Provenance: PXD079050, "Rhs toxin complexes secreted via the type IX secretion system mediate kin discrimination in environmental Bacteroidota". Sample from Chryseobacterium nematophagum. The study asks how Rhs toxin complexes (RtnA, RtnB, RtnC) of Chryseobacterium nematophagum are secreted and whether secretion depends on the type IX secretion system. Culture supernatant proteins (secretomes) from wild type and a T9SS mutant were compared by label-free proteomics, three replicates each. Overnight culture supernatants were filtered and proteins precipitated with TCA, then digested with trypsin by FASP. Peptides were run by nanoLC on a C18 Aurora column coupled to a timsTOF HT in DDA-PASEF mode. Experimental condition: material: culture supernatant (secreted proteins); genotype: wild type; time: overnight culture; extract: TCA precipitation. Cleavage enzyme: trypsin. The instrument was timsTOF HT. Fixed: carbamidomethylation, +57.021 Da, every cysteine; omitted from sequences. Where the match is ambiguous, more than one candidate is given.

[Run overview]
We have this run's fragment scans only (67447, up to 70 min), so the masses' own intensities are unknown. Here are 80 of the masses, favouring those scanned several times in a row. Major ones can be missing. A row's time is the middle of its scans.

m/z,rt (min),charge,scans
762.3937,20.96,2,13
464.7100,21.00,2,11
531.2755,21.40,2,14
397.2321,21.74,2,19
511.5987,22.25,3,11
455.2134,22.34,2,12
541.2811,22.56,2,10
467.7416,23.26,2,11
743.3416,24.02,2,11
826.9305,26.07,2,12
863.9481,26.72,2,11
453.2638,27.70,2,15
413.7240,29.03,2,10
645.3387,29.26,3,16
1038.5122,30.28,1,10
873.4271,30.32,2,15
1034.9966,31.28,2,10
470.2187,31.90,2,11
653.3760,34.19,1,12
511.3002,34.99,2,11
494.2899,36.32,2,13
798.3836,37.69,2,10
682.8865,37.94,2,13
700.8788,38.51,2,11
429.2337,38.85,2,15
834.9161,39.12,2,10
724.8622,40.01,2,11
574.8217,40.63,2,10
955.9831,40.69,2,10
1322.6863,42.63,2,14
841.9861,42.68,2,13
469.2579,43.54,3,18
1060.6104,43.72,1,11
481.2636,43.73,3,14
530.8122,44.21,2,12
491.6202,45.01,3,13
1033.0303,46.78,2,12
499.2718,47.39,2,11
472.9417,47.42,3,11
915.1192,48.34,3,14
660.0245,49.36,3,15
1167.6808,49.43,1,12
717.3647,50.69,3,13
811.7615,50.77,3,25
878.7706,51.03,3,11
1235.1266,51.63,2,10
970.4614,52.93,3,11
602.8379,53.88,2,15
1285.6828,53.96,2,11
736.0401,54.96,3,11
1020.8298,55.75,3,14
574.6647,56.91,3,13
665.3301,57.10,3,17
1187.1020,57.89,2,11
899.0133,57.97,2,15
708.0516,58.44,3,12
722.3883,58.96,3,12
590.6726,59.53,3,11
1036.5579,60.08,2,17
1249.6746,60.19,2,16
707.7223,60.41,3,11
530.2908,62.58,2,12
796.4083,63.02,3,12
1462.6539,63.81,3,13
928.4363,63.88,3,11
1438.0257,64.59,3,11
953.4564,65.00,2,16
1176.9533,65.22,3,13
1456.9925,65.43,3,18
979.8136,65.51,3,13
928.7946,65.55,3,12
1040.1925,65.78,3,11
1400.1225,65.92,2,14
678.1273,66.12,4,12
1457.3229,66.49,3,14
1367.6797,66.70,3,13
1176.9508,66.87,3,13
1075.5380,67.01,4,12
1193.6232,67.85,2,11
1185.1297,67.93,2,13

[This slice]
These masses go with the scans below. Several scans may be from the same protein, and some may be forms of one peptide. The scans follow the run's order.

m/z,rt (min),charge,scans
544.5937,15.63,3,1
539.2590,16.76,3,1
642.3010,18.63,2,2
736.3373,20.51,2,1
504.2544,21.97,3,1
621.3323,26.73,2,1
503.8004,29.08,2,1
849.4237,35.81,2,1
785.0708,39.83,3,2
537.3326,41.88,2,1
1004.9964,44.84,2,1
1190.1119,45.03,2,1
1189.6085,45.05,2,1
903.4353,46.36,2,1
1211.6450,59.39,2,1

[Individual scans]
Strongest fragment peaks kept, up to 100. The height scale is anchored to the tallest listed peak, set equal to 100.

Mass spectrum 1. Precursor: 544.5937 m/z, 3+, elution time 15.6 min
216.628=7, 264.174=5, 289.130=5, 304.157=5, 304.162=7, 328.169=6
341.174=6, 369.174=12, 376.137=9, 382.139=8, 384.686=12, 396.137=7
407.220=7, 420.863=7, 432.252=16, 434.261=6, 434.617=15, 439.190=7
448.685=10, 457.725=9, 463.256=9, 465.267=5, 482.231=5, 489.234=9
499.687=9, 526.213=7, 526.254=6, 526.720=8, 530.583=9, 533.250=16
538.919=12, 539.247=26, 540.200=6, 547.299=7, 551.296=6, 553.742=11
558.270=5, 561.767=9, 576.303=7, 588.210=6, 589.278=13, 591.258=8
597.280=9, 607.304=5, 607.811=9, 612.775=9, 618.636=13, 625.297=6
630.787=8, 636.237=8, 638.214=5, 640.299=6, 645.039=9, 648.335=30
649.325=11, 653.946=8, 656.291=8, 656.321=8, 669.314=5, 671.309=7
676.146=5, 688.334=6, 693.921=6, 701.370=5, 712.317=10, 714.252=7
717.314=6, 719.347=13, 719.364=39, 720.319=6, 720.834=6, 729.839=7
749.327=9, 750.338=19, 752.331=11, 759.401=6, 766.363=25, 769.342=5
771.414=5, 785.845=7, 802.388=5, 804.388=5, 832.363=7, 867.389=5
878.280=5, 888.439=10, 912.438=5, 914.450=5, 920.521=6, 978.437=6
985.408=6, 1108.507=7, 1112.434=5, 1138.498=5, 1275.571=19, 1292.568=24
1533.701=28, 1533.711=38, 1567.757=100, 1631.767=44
Interpretation: KYM[Oxidation]AQQM[Oxidation]ATDKER
Conf.: confident
Explained peaks:
y6+	719.364
y5+	648.335
b6+	766.363
y3+	432.252
precursor-NH3+++	538.919
y12++	752.331
b7-NH3++	448.685
b6-NH3+	749.327
y10++	597.280
y9++	561.767
b11-NH3++	656.291
y2+	304.162
y3++	216.628
b12-H2O++	720.319
a2+	264.174
y6-H2O+	701.370

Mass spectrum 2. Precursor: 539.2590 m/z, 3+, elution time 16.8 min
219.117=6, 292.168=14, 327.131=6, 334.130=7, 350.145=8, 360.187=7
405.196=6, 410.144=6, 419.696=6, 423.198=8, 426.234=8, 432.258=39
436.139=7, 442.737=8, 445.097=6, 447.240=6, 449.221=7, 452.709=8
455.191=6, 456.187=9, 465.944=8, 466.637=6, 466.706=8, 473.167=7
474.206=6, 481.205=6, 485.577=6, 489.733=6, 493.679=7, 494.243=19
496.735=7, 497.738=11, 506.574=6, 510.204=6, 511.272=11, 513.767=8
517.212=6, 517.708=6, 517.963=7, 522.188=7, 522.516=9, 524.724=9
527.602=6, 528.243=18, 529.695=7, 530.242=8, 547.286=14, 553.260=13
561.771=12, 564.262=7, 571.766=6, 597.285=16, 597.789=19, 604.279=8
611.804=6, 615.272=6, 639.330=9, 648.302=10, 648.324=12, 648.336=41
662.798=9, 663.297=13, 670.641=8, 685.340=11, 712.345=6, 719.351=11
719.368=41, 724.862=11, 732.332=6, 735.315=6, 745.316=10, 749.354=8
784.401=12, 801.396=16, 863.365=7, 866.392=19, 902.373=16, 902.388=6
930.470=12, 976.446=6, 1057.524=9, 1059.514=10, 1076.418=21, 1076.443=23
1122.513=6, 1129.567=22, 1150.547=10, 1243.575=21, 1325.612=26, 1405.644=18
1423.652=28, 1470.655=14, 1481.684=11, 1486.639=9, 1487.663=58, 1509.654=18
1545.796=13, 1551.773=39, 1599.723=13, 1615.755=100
Relative to scan 1, this peptide measures about 16.00 Da lighter. Recurring here: scan 1's y3+, y5+, y6+, y9++ and y10++.
Interpretation: KYMAQQM[Oxidation]ATDKER
Conf.: confident
Explained peaks:
precursor+	1615.755
y12+	1487.663
y6+	719.368
y5+	648.336
y3+	432.258
b12-H2O+	1423.652
y10-CH4SO+	1129.567
y10++ iso1	597.789
y7+	866.392
b4+	494.243
y10++	597.285
y4+	547.286
b2+	292.168
y12-NH3+	1470.655
y11++ iso1	663.297
y9-NH3++	553.260
y9++	561.771
y8-CH4SO+	930.470
y8++	497.738
b11-NH3++	648.302
y11++	662.798
b5-H2O+	604.279
b3+	423.198
y6++	360.187
y8-H2O+	976.446
y12-H2O++	735.315
y9+	1122.513
b3-H2O+	405.196

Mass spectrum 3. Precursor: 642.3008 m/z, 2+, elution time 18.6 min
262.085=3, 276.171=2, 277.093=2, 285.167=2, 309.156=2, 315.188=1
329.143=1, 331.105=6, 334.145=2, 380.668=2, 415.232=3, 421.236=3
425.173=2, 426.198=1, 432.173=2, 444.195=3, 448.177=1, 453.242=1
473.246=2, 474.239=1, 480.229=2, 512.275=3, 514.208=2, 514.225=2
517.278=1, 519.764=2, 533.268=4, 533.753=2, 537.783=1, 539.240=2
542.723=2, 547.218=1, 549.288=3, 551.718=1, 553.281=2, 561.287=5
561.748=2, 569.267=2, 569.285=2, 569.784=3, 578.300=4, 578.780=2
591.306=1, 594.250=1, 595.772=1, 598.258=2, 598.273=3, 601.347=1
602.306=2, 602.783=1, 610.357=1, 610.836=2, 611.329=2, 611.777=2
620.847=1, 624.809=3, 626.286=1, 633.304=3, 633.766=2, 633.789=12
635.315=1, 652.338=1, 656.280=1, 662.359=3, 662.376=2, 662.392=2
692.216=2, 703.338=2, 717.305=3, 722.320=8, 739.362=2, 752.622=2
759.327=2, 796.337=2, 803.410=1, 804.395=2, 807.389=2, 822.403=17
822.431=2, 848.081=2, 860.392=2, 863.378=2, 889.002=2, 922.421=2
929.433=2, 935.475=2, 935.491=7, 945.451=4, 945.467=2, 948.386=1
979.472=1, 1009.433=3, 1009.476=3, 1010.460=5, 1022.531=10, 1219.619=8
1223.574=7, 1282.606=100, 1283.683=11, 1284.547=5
Interpretation: CTSLCLQHHK
Conf.: confident
Explained peaks:
y6+	822.403
precursor-NH3++	633.789
y8+	1022.531
y7+	935.491
b3-H2O+	331.105
precursor-H2O++	633.304
y3+	421.236
y4+	549.288
b4-H2O+	444.195
b6-H2O+	717.305
b2+	262.085
y5+	662.376
b7+	863.378
CLQH internal	539.240
y9-H2O++	553.281
SLCL internal	474.239

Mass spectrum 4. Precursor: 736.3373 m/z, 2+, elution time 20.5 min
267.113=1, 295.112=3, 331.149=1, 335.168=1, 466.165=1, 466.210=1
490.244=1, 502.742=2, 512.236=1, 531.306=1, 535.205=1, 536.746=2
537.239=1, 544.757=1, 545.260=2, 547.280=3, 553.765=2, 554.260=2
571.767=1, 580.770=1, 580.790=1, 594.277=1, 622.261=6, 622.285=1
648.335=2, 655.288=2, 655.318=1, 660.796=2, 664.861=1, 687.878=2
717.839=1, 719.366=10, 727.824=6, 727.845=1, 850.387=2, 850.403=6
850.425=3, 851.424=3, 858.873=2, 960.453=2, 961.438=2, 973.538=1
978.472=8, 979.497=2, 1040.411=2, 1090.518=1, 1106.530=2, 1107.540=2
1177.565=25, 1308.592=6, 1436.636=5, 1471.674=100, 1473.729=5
Relative to scan 2, this peptide measures about 144.10 Da lighter. Shared peaks include that scan's y4+, y5+ and y6+.
Interpretation: YMAQQMATDKER
Conf.: confident
Explained peaks:
y10+	1177.565
y6+	719.366
y8+	978.472
precursor-NH3++	727.824
y11+	1308.592
y7+	850.403
b5+	622.261
y4+	547.280
b2+	295.112
y8-NH3+	961.438
y5+	648.335
b9+	1040.411
y9-NH3++	545.260
y9++	553.765
y9+ iso1	1107.540
y8-H2O+	960.453
y9+	1106.530
y9-H2O++	544.757
a2+	267.113
y10-NH3++	580.770

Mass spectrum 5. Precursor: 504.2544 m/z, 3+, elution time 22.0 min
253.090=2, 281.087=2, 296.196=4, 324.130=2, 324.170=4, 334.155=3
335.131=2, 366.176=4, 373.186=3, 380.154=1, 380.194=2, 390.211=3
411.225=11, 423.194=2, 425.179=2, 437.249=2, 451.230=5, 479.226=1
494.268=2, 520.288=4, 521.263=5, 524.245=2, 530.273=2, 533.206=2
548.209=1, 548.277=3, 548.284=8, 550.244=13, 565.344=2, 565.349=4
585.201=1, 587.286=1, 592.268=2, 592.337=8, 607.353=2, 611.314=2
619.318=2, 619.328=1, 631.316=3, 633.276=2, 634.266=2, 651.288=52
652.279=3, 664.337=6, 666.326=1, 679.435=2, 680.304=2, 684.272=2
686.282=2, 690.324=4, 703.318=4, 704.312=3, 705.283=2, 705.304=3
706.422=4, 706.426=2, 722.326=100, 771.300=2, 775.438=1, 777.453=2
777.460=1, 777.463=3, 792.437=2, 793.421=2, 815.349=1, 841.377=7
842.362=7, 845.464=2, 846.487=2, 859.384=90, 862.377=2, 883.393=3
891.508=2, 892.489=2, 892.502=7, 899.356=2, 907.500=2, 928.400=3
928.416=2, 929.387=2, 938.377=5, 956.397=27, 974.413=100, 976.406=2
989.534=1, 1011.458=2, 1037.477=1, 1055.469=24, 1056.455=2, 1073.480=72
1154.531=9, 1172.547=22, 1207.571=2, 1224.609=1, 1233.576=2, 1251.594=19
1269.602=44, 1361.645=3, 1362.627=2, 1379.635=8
Interpretation: no confident match

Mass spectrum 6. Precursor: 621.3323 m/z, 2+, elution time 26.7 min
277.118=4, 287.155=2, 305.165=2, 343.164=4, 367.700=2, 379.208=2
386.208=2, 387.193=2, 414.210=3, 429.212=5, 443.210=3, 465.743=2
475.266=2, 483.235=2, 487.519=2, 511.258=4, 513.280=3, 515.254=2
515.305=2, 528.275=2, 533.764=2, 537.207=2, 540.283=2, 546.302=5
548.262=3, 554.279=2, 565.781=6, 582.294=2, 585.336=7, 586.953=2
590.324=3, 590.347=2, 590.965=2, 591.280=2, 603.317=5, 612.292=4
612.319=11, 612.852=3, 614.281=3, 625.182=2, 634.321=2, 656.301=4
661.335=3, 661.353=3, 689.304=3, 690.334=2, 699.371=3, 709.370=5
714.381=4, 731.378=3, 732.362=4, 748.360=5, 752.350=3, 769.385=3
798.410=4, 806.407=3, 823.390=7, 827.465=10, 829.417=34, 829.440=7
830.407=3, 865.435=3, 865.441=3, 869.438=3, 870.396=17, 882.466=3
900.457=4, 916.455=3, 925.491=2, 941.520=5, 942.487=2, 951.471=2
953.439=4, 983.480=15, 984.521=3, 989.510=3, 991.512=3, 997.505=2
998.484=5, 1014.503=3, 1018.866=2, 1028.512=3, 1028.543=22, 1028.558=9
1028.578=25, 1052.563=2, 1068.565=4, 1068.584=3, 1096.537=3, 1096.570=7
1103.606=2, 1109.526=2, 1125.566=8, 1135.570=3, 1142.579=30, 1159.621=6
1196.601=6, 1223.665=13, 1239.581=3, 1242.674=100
Interpretation: VNSNIEFYKK
Conf.: confident
Explained peaks:
y9+	1142.579
y8+	1028.543
precursor-H2O++	612.319
y6+	827.465
y9-NH3+	1125.566
y4+	585.336
y7+	941.520
b5-NH3+	511.258
y5+	714.381
b5+	528.275

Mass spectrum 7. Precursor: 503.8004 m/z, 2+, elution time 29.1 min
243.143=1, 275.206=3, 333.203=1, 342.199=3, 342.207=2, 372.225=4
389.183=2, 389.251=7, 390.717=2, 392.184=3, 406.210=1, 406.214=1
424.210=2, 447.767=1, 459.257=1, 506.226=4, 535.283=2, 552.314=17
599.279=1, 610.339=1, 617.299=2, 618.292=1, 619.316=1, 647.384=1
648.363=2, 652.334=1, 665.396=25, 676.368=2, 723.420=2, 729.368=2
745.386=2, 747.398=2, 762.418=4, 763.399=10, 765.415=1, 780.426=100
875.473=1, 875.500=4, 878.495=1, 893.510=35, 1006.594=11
Interpretation: LLDLYNKK
Conf.: confident
Explained peaks:
y6+	780.426
y7+	893.510
y5+	665.396
y4+	552.314
precursor+	1006.594
y6-NH3+	763.399
y3+	389.251
y7-H2O+	875.500
DLYN internal	506.226
y3-NH3+	372.225
y6-H2O+	762.418
b3+	342.199
DLY internal	392.184
y2+	275.206
y4-NH3+	535.283
y6++	390.717
YNK internal	406.210
NK internal	243.143
y5++	333.203

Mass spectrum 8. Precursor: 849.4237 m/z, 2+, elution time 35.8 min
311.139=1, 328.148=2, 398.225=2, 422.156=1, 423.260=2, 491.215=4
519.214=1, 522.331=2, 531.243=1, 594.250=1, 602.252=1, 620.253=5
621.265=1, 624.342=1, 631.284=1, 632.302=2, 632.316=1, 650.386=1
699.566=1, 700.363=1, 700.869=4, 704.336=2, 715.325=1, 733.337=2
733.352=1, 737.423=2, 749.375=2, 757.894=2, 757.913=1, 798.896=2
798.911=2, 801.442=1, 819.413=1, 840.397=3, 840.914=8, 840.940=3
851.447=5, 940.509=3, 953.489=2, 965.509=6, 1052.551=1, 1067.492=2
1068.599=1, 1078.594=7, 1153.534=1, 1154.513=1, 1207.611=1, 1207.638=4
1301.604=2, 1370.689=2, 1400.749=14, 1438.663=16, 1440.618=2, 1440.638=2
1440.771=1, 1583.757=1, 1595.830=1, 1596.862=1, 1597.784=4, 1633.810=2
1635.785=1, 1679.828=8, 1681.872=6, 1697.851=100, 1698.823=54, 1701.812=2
Interpretation: TPEYEINNSQVYLK
Conf.: confident
Explained peaks:
b12+	1438.663
precursor-NH3++	840.914
y9+	1078.594
y8+	965.509
b5+	620.253
y7+	851.447
b4+	491.215
y10+	1207.638
y3+	423.260
y4+	522.331
y11+	1370.689
b6+	733.337
y6+	737.423
y13++	798.896
b3+	328.148
b5-H2O+	602.252
y5+	650.386
b6-H2O+	715.325
EYE internal	422.156

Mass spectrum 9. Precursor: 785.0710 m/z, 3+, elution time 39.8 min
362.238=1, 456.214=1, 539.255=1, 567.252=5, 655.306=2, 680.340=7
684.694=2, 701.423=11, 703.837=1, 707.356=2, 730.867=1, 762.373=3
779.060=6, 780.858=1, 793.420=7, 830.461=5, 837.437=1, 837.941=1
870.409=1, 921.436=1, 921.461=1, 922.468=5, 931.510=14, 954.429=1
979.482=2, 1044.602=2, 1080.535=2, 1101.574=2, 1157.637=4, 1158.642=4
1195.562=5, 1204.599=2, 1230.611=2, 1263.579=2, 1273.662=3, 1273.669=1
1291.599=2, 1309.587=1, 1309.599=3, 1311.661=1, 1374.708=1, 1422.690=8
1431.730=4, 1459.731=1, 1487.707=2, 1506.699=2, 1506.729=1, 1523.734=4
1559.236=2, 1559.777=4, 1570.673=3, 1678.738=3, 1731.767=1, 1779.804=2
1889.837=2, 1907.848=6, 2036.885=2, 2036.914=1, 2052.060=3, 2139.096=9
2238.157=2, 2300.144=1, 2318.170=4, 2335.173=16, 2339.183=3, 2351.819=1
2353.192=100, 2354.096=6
Interpretation: DVSHQILEGTDNLTEPELSKK
Conf.: confident
Explained peaks:
precursor+	2353.192
y8+	931.510
y6+	701.423
y19+	2139.096
b13+	1422.690
b6+	680.340
b7+	793.420
precursor-H2O+++	779.060
y7+	830.461
b11+	1195.562
b5+	567.252
b8+	922.468
y10+	1158.642
y13+	1431.730
b14+	1523.734
b12+	1309.599
b14++	762.373
y18+	2052.060
y11+	1273.662
b10+	1080.535
b9+	979.482
b12-H2O+	1291.599
y9+	1044.602
y20+	2238.157
y13-H2O++	707.356
y18+++	684.694
b14-NH3+	1506.699
b12++	655.306
y15++ iso1	837.941
y3+	362.238
y12+	1374.708
a5+	539.255
y15++	837.437

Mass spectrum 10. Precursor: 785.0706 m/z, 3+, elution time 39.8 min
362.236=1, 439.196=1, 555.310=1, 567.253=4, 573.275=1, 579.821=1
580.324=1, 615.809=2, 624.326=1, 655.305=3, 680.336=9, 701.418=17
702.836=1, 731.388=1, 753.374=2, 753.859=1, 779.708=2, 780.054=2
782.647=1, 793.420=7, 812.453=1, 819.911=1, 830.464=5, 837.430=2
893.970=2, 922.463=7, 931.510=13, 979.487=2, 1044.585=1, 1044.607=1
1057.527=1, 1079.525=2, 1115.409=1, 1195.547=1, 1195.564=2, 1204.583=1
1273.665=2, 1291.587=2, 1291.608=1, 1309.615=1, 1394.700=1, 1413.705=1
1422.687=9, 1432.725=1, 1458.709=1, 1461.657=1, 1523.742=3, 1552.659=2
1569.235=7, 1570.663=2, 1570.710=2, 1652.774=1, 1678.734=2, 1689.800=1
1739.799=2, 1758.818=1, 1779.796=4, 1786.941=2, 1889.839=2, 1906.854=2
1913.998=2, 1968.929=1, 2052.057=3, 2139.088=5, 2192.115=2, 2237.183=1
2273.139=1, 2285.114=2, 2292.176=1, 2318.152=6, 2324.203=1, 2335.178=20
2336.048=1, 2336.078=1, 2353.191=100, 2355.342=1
Same precursor as scan 9 and at about the same time. Recurring here: that scan's y6+, y7+, y8+, y9+, y11+, y15++, y18+ and y19+.
Interpretation: DVSHQILEGTDNLTEPELSKK
Conf.: confident
Explained peaks:
precursor+	2353.191
y6+	701.418
y8+	931.510
b13+	1422.687
b6+	680.336
b7+	793.420
b8+	922.463
y19+	2139.088
y7+	830.464
b5+	567.253
b14+	1523.742
b12++	655.305
y18+	2052.057
y16+	1786.941
y11+	1273.665
b9+	979.487
b12-H2O+	1291.587
b11+	1195.564
y16++	893.970
y15++	837.430
y10++ iso1	580.324
y9+	1044.585
a13+	1394.700
b15+	1652.774
b12+	1309.615
y7-H2O+	812.453
y10++	579.821
y3+	362.236
b4+	439.196
PELSK internal	555.310
b14-NH3++	753.859
b13-H2O++	702.836

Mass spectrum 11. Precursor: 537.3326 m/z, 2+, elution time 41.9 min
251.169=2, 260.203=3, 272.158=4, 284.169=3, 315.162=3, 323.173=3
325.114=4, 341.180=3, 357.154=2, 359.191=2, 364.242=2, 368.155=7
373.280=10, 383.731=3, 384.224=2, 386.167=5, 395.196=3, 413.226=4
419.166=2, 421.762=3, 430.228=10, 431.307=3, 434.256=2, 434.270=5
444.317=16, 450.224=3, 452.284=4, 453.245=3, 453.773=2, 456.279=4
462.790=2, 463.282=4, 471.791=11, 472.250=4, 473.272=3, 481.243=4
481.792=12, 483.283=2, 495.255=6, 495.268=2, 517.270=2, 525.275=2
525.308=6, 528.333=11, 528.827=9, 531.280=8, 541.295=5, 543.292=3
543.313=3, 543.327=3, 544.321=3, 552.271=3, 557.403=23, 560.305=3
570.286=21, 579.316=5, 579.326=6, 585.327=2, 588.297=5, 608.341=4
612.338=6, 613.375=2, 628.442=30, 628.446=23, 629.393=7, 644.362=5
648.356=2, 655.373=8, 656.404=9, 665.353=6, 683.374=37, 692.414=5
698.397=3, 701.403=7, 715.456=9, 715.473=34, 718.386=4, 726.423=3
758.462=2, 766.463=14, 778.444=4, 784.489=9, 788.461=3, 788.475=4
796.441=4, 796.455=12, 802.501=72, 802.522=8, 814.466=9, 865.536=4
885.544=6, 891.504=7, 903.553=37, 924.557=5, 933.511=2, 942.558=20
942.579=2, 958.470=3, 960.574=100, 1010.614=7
Interpretation: IGTSSALALIK
Conf.: confident
Explained peaks:
y10+	960.574
y8+	802.501
b8-H2O+	683.374
y9+	903.553
y7+	715.473
y6+	628.442
y5+	557.403
y10-H2O+	942.558
y4+	444.317
b9-H2O+	796.455
y10-H2O++	471.791
precursor-H2O++	528.333
y3+	373.280
b9+	814.466
precursor-NH3++	528.827
y8-H2O+	784.489
b7-H2O+	612.338
y9-H2O+	885.544
b3+	272.158
y9++	452.284
b4-H2O+	341.180
b6+	517.270
b4+	359.191
Likely interfering peptide: AIAQLLQYR, charge 2, m/z 538.32; its peaks: b4+ 384.224, y4+ 579.326, y5+ 692.414, y7+ 891.504

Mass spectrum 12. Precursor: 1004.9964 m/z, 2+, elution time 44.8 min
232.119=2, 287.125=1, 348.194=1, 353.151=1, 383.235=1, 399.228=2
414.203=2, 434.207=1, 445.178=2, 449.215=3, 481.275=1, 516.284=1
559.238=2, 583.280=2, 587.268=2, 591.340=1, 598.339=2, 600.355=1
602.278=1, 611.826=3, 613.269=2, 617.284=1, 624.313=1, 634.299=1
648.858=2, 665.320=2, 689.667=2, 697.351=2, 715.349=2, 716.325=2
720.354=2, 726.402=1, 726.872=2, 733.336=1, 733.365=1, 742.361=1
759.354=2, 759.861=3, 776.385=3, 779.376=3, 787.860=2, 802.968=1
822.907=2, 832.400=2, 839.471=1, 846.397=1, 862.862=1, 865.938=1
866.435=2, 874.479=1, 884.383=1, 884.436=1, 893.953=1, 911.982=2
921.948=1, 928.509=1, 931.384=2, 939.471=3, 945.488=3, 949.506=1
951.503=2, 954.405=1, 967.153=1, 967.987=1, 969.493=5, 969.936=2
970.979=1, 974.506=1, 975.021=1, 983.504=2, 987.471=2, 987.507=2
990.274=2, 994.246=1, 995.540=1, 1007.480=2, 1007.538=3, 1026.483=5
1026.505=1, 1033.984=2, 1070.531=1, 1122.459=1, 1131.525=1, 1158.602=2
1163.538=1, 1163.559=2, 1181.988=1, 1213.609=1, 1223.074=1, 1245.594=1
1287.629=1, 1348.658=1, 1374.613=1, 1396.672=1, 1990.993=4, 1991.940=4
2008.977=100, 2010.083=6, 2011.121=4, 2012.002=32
Interpretation: VFTNAEALHSYWNTLDK
Conf.: probable
Explained peaks:
precursor+	2008.977
y8+	1026.483
y7+	939.471
y6+	776.385
b7-NH3+	716.325
y11-H2O++	665.320
b9+	983.504
b7-H2O+	715.349
y6-NH3+	759.354
b3+	348.194
b7+	733.365
b10+	1070.531
y9+	1163.538

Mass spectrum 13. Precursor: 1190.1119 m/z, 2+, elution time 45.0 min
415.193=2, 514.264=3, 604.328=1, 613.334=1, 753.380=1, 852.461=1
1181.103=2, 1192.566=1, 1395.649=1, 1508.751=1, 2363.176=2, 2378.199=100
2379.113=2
Interpretation: NSNVVVGTVIGFHEGTYSLQEK with an M+1 precursor
Conf.: probable
Explained peaks:
precursor+	2378.199
b5+	514.264
b4+	415.193
precursor-NH3++	1181.103
y5+	604.328
y12+	1395.649
b8-H2O+	753.380
b9-H2O+	852.461
y13+	1508.751
b6+	613.334

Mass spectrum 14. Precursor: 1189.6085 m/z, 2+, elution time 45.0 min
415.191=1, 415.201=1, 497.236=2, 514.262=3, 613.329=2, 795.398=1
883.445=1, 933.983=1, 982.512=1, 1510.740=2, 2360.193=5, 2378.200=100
Interpretation: NSNVVVGTVIGFHEGTYSLQEK
Conf.: possible
Explained peaks:
precursor+	2378.200
b5+	514.262
b5-NH3+	497.236
b6+	613.329
b15+	1510.740
b4+	415.191
y14-H2O++	795.398
y16++	883.445
y18++	982.512

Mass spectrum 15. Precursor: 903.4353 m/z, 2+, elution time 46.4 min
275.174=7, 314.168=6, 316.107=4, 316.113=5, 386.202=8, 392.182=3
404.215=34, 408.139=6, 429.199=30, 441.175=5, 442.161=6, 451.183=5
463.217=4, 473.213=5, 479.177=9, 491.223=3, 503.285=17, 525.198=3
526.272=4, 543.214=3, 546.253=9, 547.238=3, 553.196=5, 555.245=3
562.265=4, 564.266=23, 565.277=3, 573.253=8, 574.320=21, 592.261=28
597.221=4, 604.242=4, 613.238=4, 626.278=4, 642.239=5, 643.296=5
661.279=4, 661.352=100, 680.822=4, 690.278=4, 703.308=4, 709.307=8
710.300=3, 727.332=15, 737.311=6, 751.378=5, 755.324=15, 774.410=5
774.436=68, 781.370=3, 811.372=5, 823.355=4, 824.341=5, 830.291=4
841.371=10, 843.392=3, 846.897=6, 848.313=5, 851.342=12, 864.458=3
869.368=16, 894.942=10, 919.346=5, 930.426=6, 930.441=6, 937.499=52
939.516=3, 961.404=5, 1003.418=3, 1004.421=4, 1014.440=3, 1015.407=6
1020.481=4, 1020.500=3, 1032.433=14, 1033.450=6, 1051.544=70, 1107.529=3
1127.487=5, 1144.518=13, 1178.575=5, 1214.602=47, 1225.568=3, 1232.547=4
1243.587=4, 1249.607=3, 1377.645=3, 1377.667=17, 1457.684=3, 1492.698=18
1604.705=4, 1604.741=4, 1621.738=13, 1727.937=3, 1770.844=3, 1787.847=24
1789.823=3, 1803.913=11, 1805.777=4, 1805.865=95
Interpretation: LAEDYYNYISAVEAGK
Conf.: confident
Explained peaks:
y7+	661.352
precursor+	1805.865
y10+	1051.544
y8+	774.436
y9+	937.499
y11+	1214.602
y4+	404.215
b4+	429.199
b5+	592.261
a5+	564.266
y6+	574.320
y13+	1492.698
y5+	503.285
y12+	1377.667
b7+	869.368
b6+	755.324
a6+	727.332
b8+	1032.433
y14+	1621.738
a7+	841.371
AEDY internal	479.177
y4-H2O+	386.202
y3+	275.174
DYY internal	442.161
b6-H2O+	737.311
b8-NH3+	1015.407
EDY internal	408.139
y15++	846.897
b3+	314.168
y14++	811.372
YYN internal	441.175
AED internal	316.113
YYNY internal	604.242
y10++	526.272
y12-NH3++	680.822
b10+	1232.547
y14-NH3+	1604.705

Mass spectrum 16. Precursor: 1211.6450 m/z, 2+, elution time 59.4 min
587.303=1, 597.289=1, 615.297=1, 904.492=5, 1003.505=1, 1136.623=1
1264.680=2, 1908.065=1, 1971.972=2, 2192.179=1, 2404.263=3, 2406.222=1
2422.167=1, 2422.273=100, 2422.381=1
Interpretation: TEIGDVPLSVFGAHNLLNLEGAR
Conf.: possible
Explained peaks:
precursor+	2422.273
y17++	904.492
y12+	1264.680
b6-H2O+	597.289
a6+	587.303
y21+	2192.179
b6+	615.297
y10+	1136.623

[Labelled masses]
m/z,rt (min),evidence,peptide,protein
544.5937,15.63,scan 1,KYM[Oxidation]AQQM[Oxidation]ATDKER,Dipeptidyl-peptidase (A0A3M7L9F0)
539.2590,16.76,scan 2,KYMAQQM[Oxidation]ATDKER,Dipeptidyl-peptidase (A0A3M7L9F0)
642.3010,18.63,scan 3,CTSLCLQHHK,deoC
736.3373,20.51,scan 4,YMAQQMATDKER,Dipeptidyl-peptidase (A0A3M7L9F0)
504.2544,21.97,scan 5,unlabelled,-
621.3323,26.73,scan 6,VNSNIEFYKK,Dipeptidyl-peptidase (A0A3M7L9F0)
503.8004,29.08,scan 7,LLDLYNKK,Dipeptidyl-peptidase (A0A3M7L9F0)
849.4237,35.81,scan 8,TPEYEINNSQVYLK,Peptidoglycan synthetase (A0A3M7LBN4)
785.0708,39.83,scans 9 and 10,DVSHQILEGTDNLTEPELSKK,Dipeptidyl-peptidase (A0A3M7L9F0)
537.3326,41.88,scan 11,IGTSSALALIK,deoC
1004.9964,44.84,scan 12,VFTNAEALHSYWNTLDK,Peptidoglycan synthetase (A0A3M7LBN4)
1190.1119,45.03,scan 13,NSNVVVGTVIGFHEGTYSLQEK with an M+1 precursor,deoC
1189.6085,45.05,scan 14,NSNVVVGTVIGFHEGTYSLQEK (uncertain),"deoC, if the peptide is right"
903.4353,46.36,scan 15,LAEDYYNYISAVEAGK,Dipeptidyl-peptidase (A0A3M7L9F0)
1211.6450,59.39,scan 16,TEIGDVPLSVFGAHNLLNLEGAR (uncertain),"Peptidoglycan synthetase (A0A3M7LBN4), if the peptide is right"

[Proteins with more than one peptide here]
- Scans 1, 2, 4, 6, 7, 9, 10 and 15: 6 peptides of Dipeptidyl-peptidase (D1632_14850, A0A3M7L9F0). These scans cover residues 128-158, 395-410, 547-559 and 613-620 of its 712 residues.
- Scans 3, 11 and 13: 3 peptides of Deoxyribose-phosphate aldolase (deoC, A0A3M7L5D9). These scans cover residues 62-83, 122-131 and 229-239 of its 247 residues. Scan 14 may belong here too.
- Scans 8 and 12: 2 peptides of Peptidoglycan synthetase (D1632_14985, A0A3M7LBN4). These scans cover residues 245-258 and 409-425 of its 445 residues. Scan 16 may belong here too.